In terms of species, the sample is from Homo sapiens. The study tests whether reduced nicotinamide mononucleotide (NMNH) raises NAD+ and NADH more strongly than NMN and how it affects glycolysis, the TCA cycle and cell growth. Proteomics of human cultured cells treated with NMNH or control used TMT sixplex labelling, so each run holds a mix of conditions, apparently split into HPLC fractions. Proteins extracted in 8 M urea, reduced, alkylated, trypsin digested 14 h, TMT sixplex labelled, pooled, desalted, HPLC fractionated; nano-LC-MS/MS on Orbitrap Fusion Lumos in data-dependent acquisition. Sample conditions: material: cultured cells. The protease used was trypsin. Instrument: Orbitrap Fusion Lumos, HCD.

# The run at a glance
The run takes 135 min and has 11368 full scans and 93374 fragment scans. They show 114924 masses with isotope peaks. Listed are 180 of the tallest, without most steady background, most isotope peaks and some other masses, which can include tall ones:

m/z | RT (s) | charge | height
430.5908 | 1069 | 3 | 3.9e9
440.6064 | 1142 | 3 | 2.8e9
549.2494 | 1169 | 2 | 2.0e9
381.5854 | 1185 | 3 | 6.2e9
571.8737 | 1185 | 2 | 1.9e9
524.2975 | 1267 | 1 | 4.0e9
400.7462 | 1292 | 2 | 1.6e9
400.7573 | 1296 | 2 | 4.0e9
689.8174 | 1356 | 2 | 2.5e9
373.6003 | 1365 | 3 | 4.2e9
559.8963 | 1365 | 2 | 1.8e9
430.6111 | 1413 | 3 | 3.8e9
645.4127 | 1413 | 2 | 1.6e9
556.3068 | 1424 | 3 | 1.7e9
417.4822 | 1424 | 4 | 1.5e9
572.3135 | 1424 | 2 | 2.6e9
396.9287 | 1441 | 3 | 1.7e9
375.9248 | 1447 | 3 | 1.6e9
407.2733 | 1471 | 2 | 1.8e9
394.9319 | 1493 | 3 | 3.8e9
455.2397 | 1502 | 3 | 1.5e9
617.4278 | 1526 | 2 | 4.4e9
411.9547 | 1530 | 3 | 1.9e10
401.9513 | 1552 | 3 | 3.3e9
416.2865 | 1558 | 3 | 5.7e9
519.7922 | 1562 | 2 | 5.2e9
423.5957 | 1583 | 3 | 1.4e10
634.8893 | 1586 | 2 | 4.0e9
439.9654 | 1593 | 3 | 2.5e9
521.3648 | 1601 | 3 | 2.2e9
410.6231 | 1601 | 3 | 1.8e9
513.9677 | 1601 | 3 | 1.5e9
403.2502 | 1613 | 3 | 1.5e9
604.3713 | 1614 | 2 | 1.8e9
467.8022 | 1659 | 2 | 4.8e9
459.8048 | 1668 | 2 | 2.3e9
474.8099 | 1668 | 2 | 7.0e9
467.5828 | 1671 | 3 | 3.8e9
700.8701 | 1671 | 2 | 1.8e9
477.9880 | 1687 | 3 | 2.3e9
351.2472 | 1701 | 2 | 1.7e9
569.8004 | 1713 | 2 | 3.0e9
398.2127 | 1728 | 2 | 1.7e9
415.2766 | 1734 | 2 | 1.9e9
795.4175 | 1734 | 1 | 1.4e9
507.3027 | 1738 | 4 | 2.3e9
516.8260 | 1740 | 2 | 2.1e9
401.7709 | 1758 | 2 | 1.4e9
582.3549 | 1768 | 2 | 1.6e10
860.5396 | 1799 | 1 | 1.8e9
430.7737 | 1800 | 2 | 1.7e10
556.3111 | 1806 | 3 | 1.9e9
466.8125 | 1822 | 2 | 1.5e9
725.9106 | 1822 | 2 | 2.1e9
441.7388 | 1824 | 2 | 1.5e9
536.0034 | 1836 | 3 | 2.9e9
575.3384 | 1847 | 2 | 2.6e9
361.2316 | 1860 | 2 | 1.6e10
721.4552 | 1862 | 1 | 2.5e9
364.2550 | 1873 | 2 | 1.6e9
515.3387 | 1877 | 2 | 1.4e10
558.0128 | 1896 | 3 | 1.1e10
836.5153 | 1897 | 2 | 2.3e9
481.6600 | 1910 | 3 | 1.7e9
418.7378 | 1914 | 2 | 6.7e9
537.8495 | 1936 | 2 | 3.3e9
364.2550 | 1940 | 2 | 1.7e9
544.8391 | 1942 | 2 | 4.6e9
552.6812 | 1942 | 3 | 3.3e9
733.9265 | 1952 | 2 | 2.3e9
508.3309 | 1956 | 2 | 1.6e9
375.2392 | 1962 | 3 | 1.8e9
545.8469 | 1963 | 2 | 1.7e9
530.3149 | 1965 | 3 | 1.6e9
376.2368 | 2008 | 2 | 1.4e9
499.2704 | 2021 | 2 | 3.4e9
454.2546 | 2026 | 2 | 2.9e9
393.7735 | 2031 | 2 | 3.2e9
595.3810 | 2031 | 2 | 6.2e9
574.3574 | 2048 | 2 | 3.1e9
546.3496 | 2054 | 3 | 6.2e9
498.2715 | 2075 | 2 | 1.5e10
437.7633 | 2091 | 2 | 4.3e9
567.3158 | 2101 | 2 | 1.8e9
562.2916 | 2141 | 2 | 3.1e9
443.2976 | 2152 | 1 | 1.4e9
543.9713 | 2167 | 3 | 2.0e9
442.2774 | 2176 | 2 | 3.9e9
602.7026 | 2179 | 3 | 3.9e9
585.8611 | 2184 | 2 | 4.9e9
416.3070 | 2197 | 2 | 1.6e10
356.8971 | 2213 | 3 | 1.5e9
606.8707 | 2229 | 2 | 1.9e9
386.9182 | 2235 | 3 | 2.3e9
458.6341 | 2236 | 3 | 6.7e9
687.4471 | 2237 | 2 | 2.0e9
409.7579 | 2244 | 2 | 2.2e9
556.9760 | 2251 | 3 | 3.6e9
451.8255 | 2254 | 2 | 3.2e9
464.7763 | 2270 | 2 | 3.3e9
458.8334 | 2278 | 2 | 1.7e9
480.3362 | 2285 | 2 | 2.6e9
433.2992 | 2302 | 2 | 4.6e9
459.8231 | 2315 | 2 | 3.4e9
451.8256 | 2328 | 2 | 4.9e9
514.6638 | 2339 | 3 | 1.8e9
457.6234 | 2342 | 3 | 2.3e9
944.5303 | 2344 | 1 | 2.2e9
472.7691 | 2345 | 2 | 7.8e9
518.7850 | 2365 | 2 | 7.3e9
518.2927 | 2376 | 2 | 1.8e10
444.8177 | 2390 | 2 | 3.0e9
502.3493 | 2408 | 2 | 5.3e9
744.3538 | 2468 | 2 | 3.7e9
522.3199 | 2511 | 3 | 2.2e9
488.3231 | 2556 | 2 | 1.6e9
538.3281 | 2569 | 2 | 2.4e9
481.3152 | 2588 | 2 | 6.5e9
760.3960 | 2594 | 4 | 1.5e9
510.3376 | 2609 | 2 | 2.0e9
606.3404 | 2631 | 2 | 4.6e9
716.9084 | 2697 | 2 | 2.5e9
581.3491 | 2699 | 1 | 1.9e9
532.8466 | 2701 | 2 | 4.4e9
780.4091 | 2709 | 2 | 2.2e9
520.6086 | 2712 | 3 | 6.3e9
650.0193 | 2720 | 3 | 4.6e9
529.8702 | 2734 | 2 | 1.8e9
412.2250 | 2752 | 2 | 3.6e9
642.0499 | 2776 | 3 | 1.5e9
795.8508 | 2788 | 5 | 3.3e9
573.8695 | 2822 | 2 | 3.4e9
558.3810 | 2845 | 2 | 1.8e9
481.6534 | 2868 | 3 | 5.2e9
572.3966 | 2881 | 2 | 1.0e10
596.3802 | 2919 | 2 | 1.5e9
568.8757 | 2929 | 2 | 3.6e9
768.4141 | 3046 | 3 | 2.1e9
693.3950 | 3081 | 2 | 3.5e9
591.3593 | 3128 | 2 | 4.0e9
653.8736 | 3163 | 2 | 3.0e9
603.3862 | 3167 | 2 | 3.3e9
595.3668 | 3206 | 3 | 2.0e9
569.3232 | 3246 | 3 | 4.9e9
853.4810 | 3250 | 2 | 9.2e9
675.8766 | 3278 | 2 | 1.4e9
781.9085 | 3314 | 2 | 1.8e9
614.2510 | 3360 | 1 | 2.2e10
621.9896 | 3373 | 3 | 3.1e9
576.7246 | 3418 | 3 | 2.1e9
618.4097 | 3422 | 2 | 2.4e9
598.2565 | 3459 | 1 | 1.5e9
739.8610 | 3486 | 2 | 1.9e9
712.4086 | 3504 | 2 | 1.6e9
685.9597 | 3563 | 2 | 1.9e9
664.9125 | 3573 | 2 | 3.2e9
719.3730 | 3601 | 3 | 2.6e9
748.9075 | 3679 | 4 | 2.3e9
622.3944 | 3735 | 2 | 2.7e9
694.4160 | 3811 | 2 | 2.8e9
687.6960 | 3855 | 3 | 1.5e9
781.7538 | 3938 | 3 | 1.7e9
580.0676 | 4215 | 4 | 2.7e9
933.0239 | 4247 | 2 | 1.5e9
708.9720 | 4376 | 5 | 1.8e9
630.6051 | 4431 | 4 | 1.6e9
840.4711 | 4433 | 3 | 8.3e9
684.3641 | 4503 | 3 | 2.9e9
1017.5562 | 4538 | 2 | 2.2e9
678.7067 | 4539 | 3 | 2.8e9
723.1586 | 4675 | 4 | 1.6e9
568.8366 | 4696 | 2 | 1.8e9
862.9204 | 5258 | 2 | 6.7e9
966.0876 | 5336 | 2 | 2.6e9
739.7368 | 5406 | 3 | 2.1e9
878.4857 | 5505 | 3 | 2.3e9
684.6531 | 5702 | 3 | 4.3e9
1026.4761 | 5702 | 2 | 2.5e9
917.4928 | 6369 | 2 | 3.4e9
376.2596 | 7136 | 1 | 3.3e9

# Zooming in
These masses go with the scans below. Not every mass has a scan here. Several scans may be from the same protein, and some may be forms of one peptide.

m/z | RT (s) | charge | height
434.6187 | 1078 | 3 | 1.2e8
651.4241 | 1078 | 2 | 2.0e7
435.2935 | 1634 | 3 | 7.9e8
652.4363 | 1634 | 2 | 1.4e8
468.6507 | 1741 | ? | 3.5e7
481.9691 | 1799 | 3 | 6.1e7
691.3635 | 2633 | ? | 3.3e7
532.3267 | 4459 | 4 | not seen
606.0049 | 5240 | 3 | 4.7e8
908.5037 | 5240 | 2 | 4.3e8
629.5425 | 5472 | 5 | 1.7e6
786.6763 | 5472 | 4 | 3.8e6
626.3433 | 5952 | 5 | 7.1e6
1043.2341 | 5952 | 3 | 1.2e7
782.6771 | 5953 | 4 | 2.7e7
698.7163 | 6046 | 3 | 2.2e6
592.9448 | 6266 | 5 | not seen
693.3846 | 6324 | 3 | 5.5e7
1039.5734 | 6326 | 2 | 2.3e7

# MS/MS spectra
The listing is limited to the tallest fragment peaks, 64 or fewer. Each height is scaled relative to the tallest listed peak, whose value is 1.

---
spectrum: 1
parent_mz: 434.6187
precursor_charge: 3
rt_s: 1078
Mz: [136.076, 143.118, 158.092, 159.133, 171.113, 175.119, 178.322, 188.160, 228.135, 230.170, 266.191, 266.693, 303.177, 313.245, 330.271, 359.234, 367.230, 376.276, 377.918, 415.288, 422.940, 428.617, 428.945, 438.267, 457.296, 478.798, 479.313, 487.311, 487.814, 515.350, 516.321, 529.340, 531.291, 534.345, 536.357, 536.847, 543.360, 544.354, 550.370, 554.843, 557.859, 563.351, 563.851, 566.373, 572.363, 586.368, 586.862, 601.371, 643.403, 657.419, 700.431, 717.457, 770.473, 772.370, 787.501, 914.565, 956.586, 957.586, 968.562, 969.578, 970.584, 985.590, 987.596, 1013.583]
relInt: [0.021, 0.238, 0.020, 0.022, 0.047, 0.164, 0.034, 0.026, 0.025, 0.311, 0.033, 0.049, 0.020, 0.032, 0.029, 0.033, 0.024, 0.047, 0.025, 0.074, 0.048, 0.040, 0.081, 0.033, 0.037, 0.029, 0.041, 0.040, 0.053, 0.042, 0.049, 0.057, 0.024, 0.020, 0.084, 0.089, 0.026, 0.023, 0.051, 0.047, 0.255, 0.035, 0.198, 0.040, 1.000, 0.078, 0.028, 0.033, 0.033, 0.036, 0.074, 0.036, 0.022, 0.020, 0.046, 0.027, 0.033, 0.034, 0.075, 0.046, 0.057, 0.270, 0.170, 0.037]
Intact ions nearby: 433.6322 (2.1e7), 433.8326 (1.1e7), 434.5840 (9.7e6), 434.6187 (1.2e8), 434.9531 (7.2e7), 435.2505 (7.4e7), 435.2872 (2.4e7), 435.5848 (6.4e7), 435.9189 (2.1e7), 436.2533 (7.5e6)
Peak labels: 143.12 [a2]; 158.09 [y1-17]; 171.11 [b2]; 175.12 [y1]; 228.14 [b3]; 230.17 [intact tag]; 266.69 [y2(2+)]; 359.23 [y5(2+)]; 377.92 [y7(3+)]; 428.62 [p-18(3+)]; 428.95 [p-17(3+)]; 515.35 [y2-17]; 557.86 [y7-17(2+)]; 566.37 [y7(2+)]; 643.40 [y4-17]; 700.43 [y5-17]; 717.46 [y5]; 770.47 [b7]
Likeliest peptide: GLGK[TMT6plex]GGAK[TMT6plex]R - 98%
From: Histone H4 (H4C1, P62805)

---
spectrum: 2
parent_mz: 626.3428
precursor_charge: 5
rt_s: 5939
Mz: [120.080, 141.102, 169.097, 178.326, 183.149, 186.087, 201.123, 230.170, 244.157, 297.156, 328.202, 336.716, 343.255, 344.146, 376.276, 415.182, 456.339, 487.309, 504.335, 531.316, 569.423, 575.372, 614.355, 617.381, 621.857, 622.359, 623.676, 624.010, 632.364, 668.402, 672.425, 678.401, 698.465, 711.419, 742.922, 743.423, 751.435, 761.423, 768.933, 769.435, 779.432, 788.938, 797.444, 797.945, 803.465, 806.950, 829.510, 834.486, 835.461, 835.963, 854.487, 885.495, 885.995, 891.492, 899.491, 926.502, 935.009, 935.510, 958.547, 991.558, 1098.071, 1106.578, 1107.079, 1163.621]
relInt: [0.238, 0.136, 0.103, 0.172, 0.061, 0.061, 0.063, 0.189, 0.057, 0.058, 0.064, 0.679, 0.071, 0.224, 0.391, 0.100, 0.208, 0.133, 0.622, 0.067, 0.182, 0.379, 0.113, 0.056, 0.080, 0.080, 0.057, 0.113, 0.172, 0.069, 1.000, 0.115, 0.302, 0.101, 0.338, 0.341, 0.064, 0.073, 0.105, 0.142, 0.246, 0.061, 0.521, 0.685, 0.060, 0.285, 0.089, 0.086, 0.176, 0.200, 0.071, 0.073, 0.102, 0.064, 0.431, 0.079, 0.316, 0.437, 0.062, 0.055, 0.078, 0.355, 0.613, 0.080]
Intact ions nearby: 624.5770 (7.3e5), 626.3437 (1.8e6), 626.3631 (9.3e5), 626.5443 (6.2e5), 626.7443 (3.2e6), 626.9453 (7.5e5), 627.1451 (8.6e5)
Peak labels: 141.10 [int PA-28]; 169.10 [int PA]; 186.09 [int QG]; 230.17 [intact tag]; 244.16 [y2-17(2+)]; 297.16 [int PAQ]; 328.20 [y4-17(2+)]; 336.72 [y4(2+)]; 343.26 [b1]; 344.15 [int IDD]; 376.28 [y1]; 415.18 [int AIDD]; 456.34 [b2]; 487.31 [y2-17]; 504.34 [y2]; 569.42 [b3]; 575.37 [y3]; 621.86 [b8(2+)]; 622.36 [b8(2+) isotope]; 672.43 [y4]; 678.40 [b9(2+)]; 698.47 [b4]; 742.92 [b10(2+)]; 743.42 [b10(2+) isotope]; 797.95 [b11-18(2+)]; 803.47 [y5]; 806.95 [b11(2+)]; 829.51 [b5]; 835.46 [b12(2+)]; 835.96 [b12(2+) isotope]; 899.49 [b13(2+)]; 926.50 [b14-17(2+)]; 935.01 [b14(2+)]; 935.51 [b14(2+) isotope]; 958.55 [b6]; 991.56 [b15(2+)]; 1098.07 [b17-17(2+)]; 1106.58 [b17(2+)]; 1107.08 [b17(2+) isotope]
Likeliest peptide: [TMT6plex]-LLIEMEQRLEQGQAIDDLMPAQK[TMT6plex] - 99%
From: Creatine kinase B-type (CKB, P12277)

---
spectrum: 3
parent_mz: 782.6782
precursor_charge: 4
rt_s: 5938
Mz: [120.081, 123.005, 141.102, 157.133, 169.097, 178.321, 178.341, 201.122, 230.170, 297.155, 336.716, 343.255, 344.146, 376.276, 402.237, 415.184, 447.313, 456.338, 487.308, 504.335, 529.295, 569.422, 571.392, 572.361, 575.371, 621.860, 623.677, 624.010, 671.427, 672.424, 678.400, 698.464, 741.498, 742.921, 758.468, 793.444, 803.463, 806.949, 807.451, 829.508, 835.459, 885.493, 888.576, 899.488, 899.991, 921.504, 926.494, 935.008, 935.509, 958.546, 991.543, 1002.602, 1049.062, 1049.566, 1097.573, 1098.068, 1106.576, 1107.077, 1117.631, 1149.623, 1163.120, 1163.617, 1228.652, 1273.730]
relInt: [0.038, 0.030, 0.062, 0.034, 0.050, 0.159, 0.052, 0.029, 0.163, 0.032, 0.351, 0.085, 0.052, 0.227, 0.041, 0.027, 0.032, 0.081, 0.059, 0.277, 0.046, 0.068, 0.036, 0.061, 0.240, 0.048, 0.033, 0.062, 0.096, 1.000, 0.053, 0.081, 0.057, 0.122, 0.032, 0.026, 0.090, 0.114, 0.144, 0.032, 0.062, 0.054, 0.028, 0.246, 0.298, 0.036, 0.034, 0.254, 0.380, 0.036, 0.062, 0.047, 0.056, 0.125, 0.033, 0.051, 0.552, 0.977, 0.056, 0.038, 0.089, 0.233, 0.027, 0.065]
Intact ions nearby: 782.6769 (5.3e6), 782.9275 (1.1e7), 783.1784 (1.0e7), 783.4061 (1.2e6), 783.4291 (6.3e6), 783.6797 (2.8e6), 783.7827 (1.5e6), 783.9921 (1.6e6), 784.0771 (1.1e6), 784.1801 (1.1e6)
The same neutral mass as scan 2, at another charge and at about the same time. Shared peaks include scan 2's b15(2+), b17(2+), y1, y2, y3, y4, y4(2+) and y5.
Peak labels: 141.10 [int PA-28]; 169.10 [int PA]; 230.17 [intact tag]; 297.16 [int PAQ]; 336.72 [y4(2+)]; 343.26 [b1]; 344.15 [int IDD]; 376.28 [y1]; 402.24 [y5(2+)]; 415.18 [int AIDD]; 456.34 [b2]; 487.31 [y2-17]; 504.34 [y2]; 569.42 [b3]; 575.37 [y3]; 621.86 [b8(2+)]; 672.42 [y4]; 678.40 [b9(2+)]; 698.46 [b4]; 742.92 [b10(2+)]; 803.46 [y5]; 806.95 [b11(2+)]; 807.45 [b11(2+) isotope]; 829.51 [b5]; 835.46 [b12(2+)]; 899.49 [b13(2+)]; 899.99 [b13(2+) isotope]; 926.49 [b14-17(2+)]; 935.01 [b14(2+)]; 935.51 [b14(2+) isotope]; 958.55 [b6]; 991.54 [b15(2+)]; 1049.06 [b16(2+)]; 1049.57 [b16(2+) isotope]; 1097.57 [b17-18(2+)]; 1098.07 [b17-17(2+)]; 1106.58 [b17(2+)]; 1107.08 [b17(2+) isotope]; 1163.12 [b18(2+)]; 1163.62 [b18(2+) isotope]
Likeliest peptide: [TMT6plex]-LLIEMEQRLEQGQAIDDLMPAQK[TMT6plex] - 99%
From: Creatine kinase B-type (CKB, P12277)

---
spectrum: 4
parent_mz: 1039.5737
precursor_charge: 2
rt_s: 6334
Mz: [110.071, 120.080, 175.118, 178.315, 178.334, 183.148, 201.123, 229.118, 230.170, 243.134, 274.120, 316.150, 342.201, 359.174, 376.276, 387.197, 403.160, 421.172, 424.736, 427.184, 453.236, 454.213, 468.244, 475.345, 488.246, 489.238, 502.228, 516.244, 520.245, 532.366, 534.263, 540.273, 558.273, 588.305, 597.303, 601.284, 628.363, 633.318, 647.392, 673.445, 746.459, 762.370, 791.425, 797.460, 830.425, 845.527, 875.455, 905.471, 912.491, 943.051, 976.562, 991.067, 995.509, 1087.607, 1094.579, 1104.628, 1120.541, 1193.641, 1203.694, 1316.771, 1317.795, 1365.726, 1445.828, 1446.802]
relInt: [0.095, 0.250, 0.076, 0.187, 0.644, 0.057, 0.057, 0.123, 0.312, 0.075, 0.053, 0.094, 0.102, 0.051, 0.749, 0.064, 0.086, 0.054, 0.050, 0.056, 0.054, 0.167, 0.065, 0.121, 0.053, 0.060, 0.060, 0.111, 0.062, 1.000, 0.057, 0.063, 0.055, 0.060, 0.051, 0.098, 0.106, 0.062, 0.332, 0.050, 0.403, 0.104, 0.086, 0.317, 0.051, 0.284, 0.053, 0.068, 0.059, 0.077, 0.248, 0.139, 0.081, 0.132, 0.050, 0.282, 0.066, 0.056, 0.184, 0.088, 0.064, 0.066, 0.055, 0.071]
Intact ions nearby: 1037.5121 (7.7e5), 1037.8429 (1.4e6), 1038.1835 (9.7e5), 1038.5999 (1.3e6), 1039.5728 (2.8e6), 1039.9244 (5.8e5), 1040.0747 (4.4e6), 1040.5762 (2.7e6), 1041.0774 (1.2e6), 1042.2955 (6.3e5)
Peak labels: 120.08 [imm(F)]; 201.12 [int EV-28]; 229.12 [int EV]; 230.17 [intact tag]; 243.13 [int EL]; 316.15 [int SEV]; 342.20 [int VEL]; 359.17 [int VQM]; 376.28 [y1]; 387.20 [b4-18]; 421.17 [int GFSE]; 475.35 [y2]; 516.24 [b5-18]; 532.37 [y3]; 534.26 [b5]; 633.32 [b6]; 647.39 [y4]; 746.46 [y5]; 762.37 [b7]; 845.53 [y6]; 875.46 [b8]; 976.56 [y7]; 1087.61 [y8-17]; 1104.63 [y8]; 1203.69 [y9]; 1316.77 [y10]; 1445.83 [y11]
Likeliest peptide: LGFSEVELVQMVVDGVK[TMT6plex] - 99%
From: Creatine kinase B-type (CKB, P12277)

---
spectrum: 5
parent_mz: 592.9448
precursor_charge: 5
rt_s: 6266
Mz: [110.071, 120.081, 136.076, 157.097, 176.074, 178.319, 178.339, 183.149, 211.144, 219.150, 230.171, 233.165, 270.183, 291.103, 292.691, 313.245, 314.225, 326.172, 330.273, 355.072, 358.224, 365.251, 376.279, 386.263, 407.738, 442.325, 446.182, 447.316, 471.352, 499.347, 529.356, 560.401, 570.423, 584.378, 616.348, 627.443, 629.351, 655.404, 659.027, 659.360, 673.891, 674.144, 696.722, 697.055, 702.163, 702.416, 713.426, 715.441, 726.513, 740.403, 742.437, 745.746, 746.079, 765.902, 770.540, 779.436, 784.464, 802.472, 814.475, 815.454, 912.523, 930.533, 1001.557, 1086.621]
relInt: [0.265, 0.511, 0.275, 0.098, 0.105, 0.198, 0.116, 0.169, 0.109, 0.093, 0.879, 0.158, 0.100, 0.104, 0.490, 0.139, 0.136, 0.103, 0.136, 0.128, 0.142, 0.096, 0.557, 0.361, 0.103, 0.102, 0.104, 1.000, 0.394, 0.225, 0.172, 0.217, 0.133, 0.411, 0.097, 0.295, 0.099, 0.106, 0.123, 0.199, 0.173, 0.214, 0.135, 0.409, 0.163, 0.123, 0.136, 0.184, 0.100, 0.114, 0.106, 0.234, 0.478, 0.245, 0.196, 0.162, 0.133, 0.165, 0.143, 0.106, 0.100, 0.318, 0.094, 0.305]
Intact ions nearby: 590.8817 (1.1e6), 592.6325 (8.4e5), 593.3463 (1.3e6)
Peak labels: 110.07 [imm(H)]; 120.08 [imm(F)]; 136.08 [imm(Y)]; 157.10 [b2]; 230.17 [intact tag]; 270.18 [b3]; 292.69 [y3(2+)]; 314.23 [b4(2+)]; 376.28 [y1]; 407.74 [y5(2+)]; 447.32 [y2]; 570.42 [int VLK[TMT6plex]]; 584.38 [y3]; 627.44 [b4]; 659.03 [y15(3+)]; 659.36 [y15(3+) isotope]; 696.72 [y16(3+)]; 713.43 [y4]; 726.51 [b5]; 745.75 [y17(3+)]; 746.08 [y17(3+) isotope]; 814.48 [y5]
Likeliest peptide: GVLK[TMT6plex]VFLENVIRDAVTYTEHAK[TMT6plex] - 99%
From: Histone H4 (H4C1, P62805)

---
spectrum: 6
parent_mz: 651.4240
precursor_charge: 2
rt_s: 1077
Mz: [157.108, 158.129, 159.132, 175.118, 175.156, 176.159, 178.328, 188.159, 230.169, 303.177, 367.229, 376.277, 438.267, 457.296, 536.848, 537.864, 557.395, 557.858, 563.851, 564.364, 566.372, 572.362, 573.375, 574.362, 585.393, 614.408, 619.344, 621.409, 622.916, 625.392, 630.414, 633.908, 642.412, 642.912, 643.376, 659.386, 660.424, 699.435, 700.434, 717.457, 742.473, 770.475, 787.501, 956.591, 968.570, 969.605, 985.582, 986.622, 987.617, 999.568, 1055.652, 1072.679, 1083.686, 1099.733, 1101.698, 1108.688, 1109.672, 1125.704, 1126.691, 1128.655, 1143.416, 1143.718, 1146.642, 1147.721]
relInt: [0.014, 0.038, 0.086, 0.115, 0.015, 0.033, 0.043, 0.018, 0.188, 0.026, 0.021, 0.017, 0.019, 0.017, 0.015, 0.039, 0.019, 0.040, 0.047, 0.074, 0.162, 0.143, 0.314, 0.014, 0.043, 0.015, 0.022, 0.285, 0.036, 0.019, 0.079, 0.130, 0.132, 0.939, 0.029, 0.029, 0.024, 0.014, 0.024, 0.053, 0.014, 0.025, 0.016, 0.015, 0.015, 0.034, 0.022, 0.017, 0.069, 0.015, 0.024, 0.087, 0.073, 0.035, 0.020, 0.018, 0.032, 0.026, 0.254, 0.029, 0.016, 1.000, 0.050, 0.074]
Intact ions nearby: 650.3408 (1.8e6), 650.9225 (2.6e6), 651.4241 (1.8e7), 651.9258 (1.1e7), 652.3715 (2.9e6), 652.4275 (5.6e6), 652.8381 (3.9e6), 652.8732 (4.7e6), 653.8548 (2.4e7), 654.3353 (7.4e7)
The same neutral mass as scan 1, in a different charge state and at about the same time. The peaks in common include scan 1's b7, y1, y5 and y7(2+).
Peak labels: 157.11 [y1-18]; 175.12 [y1]; 230.17 [intact tag]; 537.86 [y6(2+)]; 557.40 [a4]; 557.86 [y7-17(2+)]; 564.36 [b8(2+)]; 566.37 [y7(2+)]; 585.39 [b4]; 614.41 [y8-17(2+)]; 622.92 [y8(2+)]; 625.39 [b5-17]; 642.41 [b5]; 642.91 [p-17(2+)]; 660.42 [y4]; 699.44 [b6]; 700.43 [y5-17]; 717.46 [y5]; 742.47 [a7]; 770.48 [b7]
Likeliest peptide: GLGK[TMT6plex]GGAK[TMT6plex]R - 99%
From: Histone H4 (H4C1, P62805)

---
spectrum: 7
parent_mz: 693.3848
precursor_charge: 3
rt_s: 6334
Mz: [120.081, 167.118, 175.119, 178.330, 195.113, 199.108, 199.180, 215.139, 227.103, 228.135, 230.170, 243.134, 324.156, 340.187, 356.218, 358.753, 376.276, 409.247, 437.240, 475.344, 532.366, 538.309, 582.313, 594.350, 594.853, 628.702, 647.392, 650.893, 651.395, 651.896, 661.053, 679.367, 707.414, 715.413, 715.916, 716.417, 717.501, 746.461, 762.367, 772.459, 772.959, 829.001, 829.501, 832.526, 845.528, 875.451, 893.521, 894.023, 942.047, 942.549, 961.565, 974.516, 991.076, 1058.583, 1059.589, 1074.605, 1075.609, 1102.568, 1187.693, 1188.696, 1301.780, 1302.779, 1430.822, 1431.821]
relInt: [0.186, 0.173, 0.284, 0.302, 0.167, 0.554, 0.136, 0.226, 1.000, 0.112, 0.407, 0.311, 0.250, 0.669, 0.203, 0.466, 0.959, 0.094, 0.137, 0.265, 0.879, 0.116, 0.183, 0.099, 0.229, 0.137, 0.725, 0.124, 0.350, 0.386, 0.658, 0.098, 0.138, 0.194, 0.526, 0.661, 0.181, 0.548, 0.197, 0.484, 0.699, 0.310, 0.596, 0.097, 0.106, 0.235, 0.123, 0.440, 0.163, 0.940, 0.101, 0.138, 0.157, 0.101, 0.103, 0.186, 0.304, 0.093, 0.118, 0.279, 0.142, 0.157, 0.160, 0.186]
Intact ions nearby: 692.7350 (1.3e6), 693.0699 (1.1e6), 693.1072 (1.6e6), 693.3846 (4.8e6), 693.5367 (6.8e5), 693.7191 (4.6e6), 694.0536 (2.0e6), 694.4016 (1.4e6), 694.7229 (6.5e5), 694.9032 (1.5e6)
Same neutral mass as scan 4, at another charge and at about the same time. Recurring here: that scan's b7, b8, y1, y2, y3, y4, y5 and y6.
Peak labels: 120.08 [imm(F)]; 230.17 [intact tag]; 376.28 [y1]; 475.34 [y2]; 532.37 [y3]; 647.39 [y4]; 746.46 [y5]; 762.37 [b7]; 845.53 [y6]; 875.45 [b8]; 974.52 [b9]; 1102.57 [b10]
Likeliest peptide: LGFSEVELVQMVVDGVK[TMT6plex] - 99%
From: Creatine kinase B-type (CKB, P12277)

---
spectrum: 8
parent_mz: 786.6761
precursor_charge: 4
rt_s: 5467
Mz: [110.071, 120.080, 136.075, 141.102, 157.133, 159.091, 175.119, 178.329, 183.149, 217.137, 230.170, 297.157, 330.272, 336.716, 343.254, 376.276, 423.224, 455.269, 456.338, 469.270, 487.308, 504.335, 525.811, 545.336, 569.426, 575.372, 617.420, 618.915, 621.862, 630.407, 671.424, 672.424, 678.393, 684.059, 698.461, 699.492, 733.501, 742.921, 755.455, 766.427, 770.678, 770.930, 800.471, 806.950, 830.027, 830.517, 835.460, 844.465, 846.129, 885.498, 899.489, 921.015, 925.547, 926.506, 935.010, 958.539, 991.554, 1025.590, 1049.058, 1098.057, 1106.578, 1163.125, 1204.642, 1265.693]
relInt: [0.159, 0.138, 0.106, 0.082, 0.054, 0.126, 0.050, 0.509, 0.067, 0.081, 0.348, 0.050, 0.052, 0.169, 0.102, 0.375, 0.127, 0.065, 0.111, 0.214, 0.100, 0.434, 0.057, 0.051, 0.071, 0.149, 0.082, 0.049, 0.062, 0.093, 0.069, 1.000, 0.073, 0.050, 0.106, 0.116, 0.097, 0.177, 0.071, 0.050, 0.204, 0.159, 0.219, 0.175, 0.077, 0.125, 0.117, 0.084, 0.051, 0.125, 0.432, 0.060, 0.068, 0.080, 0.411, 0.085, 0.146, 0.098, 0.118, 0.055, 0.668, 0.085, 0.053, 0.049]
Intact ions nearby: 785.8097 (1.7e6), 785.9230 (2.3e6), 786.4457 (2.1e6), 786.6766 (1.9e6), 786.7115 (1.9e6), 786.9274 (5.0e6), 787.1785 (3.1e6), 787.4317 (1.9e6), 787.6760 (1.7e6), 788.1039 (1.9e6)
Against scan 3, the neutral mass is about 15.99 Da heavier. The peaks in common include scan 3's b16(2+), b17(2+), b18(2+), y1, y2, y3, y4 and y4(2+).
Peak labels: 230.17 [intact tag]; 297.16 [int PAQ]; 336.72 [y4(2+)]; 343.25 [b1]; 376.28 [y1]; 456.34 [b2]; 487.31 [y2-17]; 504.34 [y2]; 569.43 [b3]; 575.37 [y3]; 621.86 [b8(2+)]; 672.42 [y4]; 678.39 [b9(2+)]; 698.46 [b4]; 742.92 [b10(2+)]; 770.68 [p-64(4+)]; 770.93 [p-64(4+) isotope]; 806.95 [b11(2+)]; 835.46 [b12(2+)]; 899.49 [b13(2+)]; 935.01 [b14(2+)]; 958.54 [b6]; 991.55 [b15(2+)]; 1049.06 [b16(2+)]; 1098.06 [b17-17(2+)]; 1106.58 [b17(2+)]; 1163.13 [b18(2+)]
Likeliest peptide: [TMT6plex]-LLIEMEQRLEQGQAIDDLM[Oxidation]PAQK[TMT6plex] - 99%
From: Creatine kinase B-type (CKB, P12277)

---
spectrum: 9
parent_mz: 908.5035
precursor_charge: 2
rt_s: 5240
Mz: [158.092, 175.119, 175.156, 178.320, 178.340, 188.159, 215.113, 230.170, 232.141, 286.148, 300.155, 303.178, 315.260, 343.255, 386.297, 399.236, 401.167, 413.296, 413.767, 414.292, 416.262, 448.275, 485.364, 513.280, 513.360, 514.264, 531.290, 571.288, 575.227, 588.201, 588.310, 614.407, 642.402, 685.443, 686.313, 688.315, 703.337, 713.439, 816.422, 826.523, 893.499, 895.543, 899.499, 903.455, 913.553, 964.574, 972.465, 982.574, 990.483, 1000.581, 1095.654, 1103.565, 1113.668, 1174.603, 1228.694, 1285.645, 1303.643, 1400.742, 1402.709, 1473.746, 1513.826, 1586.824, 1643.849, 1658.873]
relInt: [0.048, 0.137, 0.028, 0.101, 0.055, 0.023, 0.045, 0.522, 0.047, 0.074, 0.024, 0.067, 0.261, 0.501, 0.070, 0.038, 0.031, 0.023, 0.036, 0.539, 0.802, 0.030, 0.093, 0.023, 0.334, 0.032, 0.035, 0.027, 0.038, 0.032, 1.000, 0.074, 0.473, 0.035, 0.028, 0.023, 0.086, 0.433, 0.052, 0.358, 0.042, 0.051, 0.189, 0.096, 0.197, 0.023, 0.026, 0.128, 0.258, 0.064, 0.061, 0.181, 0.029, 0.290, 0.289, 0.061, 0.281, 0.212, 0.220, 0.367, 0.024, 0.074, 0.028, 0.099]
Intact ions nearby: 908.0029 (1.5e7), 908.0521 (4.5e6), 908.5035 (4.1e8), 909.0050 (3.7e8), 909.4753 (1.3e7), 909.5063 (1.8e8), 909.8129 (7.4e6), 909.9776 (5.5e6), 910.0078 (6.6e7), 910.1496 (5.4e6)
Peak labels: 158.09 [y1-17]; 175.12 [y1]; 215.11 [y2-17]; 230.17 [intact tag]; 232.14 [y2]; 286.15 [y3-17]; 300.16 [int AVE]; 303.18 [y3]; 315.26 [a1]; 343.26 [b1]; 386.30 [a2]; 399.24 [y4-17]; 401.17 [int LDGD]; 414.29 [b2]; 416.26 [y4]; 485.36 [a3]; 513.28 [y5-18]; 513.36 [b3]; 514.26 [y5-17]; 531.29 [y5]; 571.29 [y6-17]; 588.31 [y6]; 614.41 [a4]; 642.40 [b4]; 685.44 [a5]; 686.31 [y7-17]; 703.34 [y7]; 713.44 [b5]; 816.42 [y8]; 826.52 [b6]; 895.54 [b7-18]; 899.50 [p-18(2+)]; 903.46 [y9]; 913.55 [b7]; 972.47 [y10-18]; 982.57 [b8-18]; 990.48 [y10]; 1000.58 [b8]; 1095.65 [b9-18]; 1103.57 [y11]; 1113.67 [b9]; 1174.60 [y12]; 1228.69 [b10]; 1285.65 [y13-18]; 1303.64 [y13]; 1400.74 [b12]; 1402.71 [y14]; 1473.75 [y15]; 1513.83 [b13]
Likeliest peptide: [TMT6plex]-LAVEALSSLDGDLAGR - 99%
From: Creatine kinase B-type (CKB, P12277)

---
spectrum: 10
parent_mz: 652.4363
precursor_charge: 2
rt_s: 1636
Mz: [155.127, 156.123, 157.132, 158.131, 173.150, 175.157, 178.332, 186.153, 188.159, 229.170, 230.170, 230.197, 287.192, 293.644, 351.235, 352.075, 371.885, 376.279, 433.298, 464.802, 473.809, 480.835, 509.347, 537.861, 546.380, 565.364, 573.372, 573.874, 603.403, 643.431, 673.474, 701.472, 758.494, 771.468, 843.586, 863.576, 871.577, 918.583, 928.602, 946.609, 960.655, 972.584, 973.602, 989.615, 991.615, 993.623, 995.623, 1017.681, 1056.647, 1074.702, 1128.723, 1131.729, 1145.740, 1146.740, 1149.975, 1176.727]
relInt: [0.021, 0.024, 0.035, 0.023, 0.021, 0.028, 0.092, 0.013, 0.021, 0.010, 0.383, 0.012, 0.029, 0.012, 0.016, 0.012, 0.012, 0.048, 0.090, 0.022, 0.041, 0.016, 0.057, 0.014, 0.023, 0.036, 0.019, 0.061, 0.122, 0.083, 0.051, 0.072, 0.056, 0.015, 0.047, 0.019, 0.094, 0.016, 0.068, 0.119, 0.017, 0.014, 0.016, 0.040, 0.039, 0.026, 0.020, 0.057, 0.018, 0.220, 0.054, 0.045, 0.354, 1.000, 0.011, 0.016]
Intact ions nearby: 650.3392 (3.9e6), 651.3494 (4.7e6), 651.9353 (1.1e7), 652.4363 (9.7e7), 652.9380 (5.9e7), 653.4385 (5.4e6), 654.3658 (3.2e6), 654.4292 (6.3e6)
Peak labels: 230.17 [intact tag]; 287.19 [b1]; 376.28 [y1]; 433.30 [y2]; 464.80 [b6(2+)]; 480.84 [y5(2+)]; 509.35 [y6(2+)]; 546.38 [y3]; 603.40 [y4]; 643.43 [p-18(2+)]; 673.47 [a3]; 701.47 [b3]; 758.49 [b4]; 843.59 [a5]; 871.58 [b5]; 928.60 [b6]; 960.66 [y5]; 1017.68 [y6]
Likeliest peptide: [TMT6plex]-GGK[TMT6plex]GLGK[TMT6plex] - 99%
From: Histone H4 (H4C1, P62805)

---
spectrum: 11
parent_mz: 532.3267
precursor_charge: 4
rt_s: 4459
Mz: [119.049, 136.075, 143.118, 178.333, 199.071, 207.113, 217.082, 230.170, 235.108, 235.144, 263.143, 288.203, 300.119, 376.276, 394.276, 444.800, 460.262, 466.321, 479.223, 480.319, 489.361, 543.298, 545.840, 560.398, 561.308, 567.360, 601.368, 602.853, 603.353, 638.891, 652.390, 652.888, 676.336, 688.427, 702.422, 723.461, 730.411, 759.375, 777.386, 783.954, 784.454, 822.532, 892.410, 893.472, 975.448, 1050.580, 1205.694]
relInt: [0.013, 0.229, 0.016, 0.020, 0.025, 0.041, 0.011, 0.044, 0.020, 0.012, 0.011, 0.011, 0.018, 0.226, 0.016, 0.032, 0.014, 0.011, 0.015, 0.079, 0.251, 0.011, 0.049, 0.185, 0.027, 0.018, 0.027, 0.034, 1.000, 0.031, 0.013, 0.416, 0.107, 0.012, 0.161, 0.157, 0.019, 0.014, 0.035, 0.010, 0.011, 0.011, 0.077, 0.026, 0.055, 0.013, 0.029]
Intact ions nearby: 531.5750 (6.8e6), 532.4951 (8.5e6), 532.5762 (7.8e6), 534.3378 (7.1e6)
Peak labels: 136.08 [imm(Y)]; 207.11 [int YA-28]; 230.17 [intact tag]; 235.11 [int YA]; 376.28 [y1]; 394.28 [b3(2+)]; 444.80 [b4(2+)]; 480.32 [b5(2+)]; 489.36 [y2]; 545.84 [b6(2+)]; 560.40 [y3]; 603.35 [b7(2+)]; 652.89 [b8(2+)]; 702.42 [b9(2+)]; 723.46 [y4]; 783.95 [b10(2+)]; 784.45 [b10(2+) isotope]; 822.53 [y5]; 1205.69 [b7]
Likeliest peptide: [TMT6plex]-K[TMT6plex]TVTAMDVVYALK[TMT6plex] - 99%
From: Histone H4 (H4C1, P62805)

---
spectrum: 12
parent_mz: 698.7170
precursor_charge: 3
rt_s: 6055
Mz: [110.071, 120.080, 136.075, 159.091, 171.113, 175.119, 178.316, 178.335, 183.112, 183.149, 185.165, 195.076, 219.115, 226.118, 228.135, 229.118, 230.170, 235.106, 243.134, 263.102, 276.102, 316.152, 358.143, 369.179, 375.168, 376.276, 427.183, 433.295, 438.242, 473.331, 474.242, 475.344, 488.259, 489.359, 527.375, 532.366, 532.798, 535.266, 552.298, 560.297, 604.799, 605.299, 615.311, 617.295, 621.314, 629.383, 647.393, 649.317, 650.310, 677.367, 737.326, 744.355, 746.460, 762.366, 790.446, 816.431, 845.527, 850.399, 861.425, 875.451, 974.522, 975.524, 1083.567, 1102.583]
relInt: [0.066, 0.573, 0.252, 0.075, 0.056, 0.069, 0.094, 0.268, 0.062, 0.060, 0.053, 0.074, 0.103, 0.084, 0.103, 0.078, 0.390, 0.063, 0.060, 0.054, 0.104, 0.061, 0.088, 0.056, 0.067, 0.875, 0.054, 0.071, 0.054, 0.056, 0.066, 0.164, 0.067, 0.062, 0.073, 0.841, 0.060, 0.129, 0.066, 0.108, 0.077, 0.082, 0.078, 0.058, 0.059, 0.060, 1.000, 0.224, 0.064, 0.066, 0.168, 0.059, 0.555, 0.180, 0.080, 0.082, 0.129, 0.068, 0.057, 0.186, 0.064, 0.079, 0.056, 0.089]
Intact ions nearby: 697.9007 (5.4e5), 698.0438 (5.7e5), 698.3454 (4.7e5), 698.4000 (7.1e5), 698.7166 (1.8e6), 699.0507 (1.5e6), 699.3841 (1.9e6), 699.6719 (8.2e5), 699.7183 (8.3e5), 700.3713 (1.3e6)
Compared with scan 4, this peptide measures about 16.00 Da heavier. The peaks in common include that scan's b7, b8, y1, y2, y3, y4, y5 and y6.
Peak labels: 120.08 [imm(F)]; 171.11 [b2]; 228.14 [int VQ]; 229.12 [int EV]; 230.17 [intact tag]; 235.11 [int FS]; 243.13 [int EL]; 276.10 [int QM[Oxidation]]; 316.15 [int SEV]; 375.17 [int VQM[Oxidation]]; 376.28 [y1]; 474.24 [int VQM[Oxidation]V]; 475.34 [y2]; 532.37 [y3]; 552.30 [y8-17(2+)]; 615.31 [b6-18]; 629.38 [y4-18]; 647.39 [y4]; 744.36 [b7-18]; 746.46 [y5]; 762.37 [b7]; 845.53 [y6]; 875.45 [b8]; 974.52 [b9]; 1102.58 [b10]
Likeliest peptide: LGFSEVELVQM[Oxidation]VVDGVK[TMT6plex] - 99%
From: Creatine kinase B-type (CKB, P12277)

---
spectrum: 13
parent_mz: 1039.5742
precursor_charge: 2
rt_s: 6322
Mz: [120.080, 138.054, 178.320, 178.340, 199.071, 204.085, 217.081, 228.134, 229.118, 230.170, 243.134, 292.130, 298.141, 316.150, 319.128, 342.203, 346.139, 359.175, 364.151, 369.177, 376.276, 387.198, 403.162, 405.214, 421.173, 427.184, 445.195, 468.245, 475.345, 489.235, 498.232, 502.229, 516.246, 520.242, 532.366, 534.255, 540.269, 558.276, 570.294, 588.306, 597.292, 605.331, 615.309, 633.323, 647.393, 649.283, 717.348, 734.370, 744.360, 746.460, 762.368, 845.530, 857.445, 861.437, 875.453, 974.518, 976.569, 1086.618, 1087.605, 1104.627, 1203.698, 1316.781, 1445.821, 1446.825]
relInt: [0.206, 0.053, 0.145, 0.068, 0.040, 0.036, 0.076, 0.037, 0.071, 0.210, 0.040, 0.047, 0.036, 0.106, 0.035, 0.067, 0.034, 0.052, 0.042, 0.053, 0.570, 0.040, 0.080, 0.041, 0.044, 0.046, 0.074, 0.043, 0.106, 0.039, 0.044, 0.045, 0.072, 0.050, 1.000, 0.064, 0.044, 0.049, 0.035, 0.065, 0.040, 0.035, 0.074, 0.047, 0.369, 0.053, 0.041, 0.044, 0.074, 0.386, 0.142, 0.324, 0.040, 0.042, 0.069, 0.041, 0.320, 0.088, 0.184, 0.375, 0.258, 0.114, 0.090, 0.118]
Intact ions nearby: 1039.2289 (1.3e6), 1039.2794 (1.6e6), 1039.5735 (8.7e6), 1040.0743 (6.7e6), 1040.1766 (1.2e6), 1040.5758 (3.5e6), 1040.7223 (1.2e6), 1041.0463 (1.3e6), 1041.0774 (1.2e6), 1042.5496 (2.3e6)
Same precursor as scan 4 and at about the same time. The peaks in common include that scan's y4, y5, y6, y7, y8, y9, y10 and y11.
Peak labels: 120.08 [imm(F)]; 199.07 [int SE-18]; 217.08 [int SE]; 228.13 [int VQ]; 229.12 [int EV]; 230.17 [intact tag]; 243.13 [int EL]; 292.13 [int GFS]; 298.14 [int SEV-18]; 316.15 [int SEV]; 342.20 [int VEL]; 346.14 [int FSE-18]; 359.18 [int VQM]; 364.15 [int FSE]; 376.28 [y1]; 387.20 [b4-18]; 405.21 [b4]; 421.17 [int GFSE]; 445.20 [int SEVE]; 475.35 [y2]; 516.25 [b5-18]; 532.37 [y3]; 534.26 [b5]; 605.33 [a6]; 615.31 [b6-18]; 633.32 [b6]; 647.39 [y4]; 734.37 [a7]; 744.36 [b7-18]; 746.46 [y5]; 762.37 [b7]; 845.53 [y6]; 857.45 [b8-18]; 875.45 [b8]; 974.52 [b9]; 976.57 [y7]; 1086.62 [y8-18]; 1087.61 [y8-17]; 1104.63 [y8]; 1203.70 [y9]; 1316.78 [y10]; 1445.82 [y11]; 1446.83 [y11 isotope]
Likeliest peptide: LGFSEVELVQMVVDGVK[TMT6plex] - 99%
From: Creatine kinase B-type (CKB, P12277)

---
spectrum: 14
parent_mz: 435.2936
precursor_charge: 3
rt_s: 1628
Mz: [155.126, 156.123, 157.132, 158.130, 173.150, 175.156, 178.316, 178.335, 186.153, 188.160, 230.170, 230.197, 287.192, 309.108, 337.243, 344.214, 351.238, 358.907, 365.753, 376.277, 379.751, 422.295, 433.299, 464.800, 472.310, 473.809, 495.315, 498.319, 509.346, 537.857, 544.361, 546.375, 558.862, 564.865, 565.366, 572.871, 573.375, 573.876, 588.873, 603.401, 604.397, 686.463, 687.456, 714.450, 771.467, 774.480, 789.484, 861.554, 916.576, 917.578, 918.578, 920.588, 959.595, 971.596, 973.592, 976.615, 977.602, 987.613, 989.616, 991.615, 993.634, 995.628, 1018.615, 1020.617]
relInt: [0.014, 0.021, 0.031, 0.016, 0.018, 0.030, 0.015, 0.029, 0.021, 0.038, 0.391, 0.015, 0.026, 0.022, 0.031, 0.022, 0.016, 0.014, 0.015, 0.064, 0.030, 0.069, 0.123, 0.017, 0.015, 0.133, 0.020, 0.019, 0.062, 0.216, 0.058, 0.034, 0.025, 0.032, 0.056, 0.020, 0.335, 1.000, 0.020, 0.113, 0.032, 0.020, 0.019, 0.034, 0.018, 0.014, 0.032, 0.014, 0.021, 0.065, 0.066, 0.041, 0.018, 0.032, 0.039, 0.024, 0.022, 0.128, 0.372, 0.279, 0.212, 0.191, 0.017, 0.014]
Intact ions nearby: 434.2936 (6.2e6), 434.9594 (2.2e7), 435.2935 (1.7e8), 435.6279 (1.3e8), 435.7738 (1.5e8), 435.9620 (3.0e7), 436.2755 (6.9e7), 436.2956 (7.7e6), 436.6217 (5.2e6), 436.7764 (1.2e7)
The same neutral mass as scan 10, at another charge and at about the same time. Shared peaks include that scan's b1, b6(2+), y1, y2, y3, y4 and y6(2+).
Peak labels: 230.17 [intact tag]; 287.19 [b1]; 344.21 [b2]; 351.24 [b3(2+)]; 376.28 [y1]; 379.75 [b4(2+)]; 433.30 [y2]; 464.80 [b6(2+)]; 509.35 [y6(2+)]; 546.38 [y3]; 603.40 [y4]
Likeliest peptide: [TMT6plex]-GGK[TMT6plex]GLGK[TMT6plex] - 90%
From: Histone H4 (H4C1, P62805)

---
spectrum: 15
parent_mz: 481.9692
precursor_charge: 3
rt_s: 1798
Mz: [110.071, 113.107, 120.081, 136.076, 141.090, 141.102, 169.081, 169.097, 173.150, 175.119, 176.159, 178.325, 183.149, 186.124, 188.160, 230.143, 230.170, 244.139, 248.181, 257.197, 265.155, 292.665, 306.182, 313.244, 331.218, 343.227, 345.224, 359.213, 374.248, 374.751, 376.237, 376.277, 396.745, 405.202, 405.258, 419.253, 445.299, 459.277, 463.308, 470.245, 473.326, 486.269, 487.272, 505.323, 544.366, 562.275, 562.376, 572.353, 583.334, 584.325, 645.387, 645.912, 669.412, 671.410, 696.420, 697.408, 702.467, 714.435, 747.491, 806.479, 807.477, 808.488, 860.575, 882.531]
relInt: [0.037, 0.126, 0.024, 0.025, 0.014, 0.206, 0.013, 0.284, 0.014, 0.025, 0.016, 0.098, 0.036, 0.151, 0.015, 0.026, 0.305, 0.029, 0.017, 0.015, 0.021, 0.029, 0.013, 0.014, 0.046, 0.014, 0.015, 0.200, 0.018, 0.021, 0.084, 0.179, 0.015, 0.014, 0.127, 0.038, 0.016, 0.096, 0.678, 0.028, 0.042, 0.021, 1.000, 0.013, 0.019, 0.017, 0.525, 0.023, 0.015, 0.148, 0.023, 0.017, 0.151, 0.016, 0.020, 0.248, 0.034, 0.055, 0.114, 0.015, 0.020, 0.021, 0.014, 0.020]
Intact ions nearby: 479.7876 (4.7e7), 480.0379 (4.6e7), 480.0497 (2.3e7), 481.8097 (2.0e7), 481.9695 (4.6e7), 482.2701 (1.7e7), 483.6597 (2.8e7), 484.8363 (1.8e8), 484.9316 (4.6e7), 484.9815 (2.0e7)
Peak labels: none
Likeliest peptide: no confident match

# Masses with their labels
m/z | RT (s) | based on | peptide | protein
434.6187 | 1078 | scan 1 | GLGK[TMT6plex]GGAK[TMT6plex]R | H4C1
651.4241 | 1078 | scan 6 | GLGK[TMT6plex]GGAK[TMT6plex]R | H4C1
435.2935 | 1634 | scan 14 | [TMT6plex]-GGK[TMT6plex]GLGK[TMT6plex] | H4C1
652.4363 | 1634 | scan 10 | [TMT6plex]-GGK[TMT6plex]GLGK[TMT6plex] | H4C1
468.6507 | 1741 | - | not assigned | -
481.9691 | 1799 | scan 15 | not assigned | -
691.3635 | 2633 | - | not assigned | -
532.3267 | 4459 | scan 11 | [TMT6plex]-K[TMT6plex]TVTAMDVVYALK[TMT6plex] | H4C1
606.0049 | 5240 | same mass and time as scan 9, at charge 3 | [TMT6plex]-LAVEALSSLDGDLAGR | CKB
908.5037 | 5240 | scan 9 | [TMT6plex]-LAVEALSSLDGDLAGR | CKB
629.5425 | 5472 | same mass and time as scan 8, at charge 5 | [TMT6plex]-LLIEMEQRLEQGQAIDDLM[Oxidation]PAQK[TMT6plex] | CKB
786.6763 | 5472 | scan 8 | [TMT6plex]-LLIEMEQRLEQGQAIDDLM[Oxidation]PAQK[TMT6plex] | CKB
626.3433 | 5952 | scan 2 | [TMT6plex]-LLIEMEQRLEQGQAIDDLMPAQK[TMT6plex] | CKB
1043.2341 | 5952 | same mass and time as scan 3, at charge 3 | [TMT6plex]-LLIEMEQRLEQGQAIDDLMPAQK[TMT6plex] | CKB
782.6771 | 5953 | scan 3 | [TMT6plex]-LLIEMEQRLEQGQAIDDLMPAQK[TMT6plex] | CKB
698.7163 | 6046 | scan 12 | LGFSEVELVQM[Oxidation]VVDGVK[TMT6plex] | CKB
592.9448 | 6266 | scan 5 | GVLK[TMT6plex]VFLENVIRDAVTYTEHAK[TMT6plex] | H4C1
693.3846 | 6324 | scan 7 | LGFSEVELVQMVVDGVK[TMT6plex] | CKB
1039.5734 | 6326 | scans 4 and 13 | LGFSEVELVQMVVDGVK[TMT6plex] | CKB

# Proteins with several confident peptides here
- Scans 1, 5, 6, 10, 11 and 14: 4 peptides of Histone H4 (H4C1, P62805). These scans cover residues 7-18, 57-78 and 80-92 of its 103 residues.
- Scans 2, 3, 4, 7, 8, 9, 12 and 13: 3 peptides of Creatine kinase B-type (CKB, P12277). These scans cover residues 157-172 and 342-381 of its 381 residues.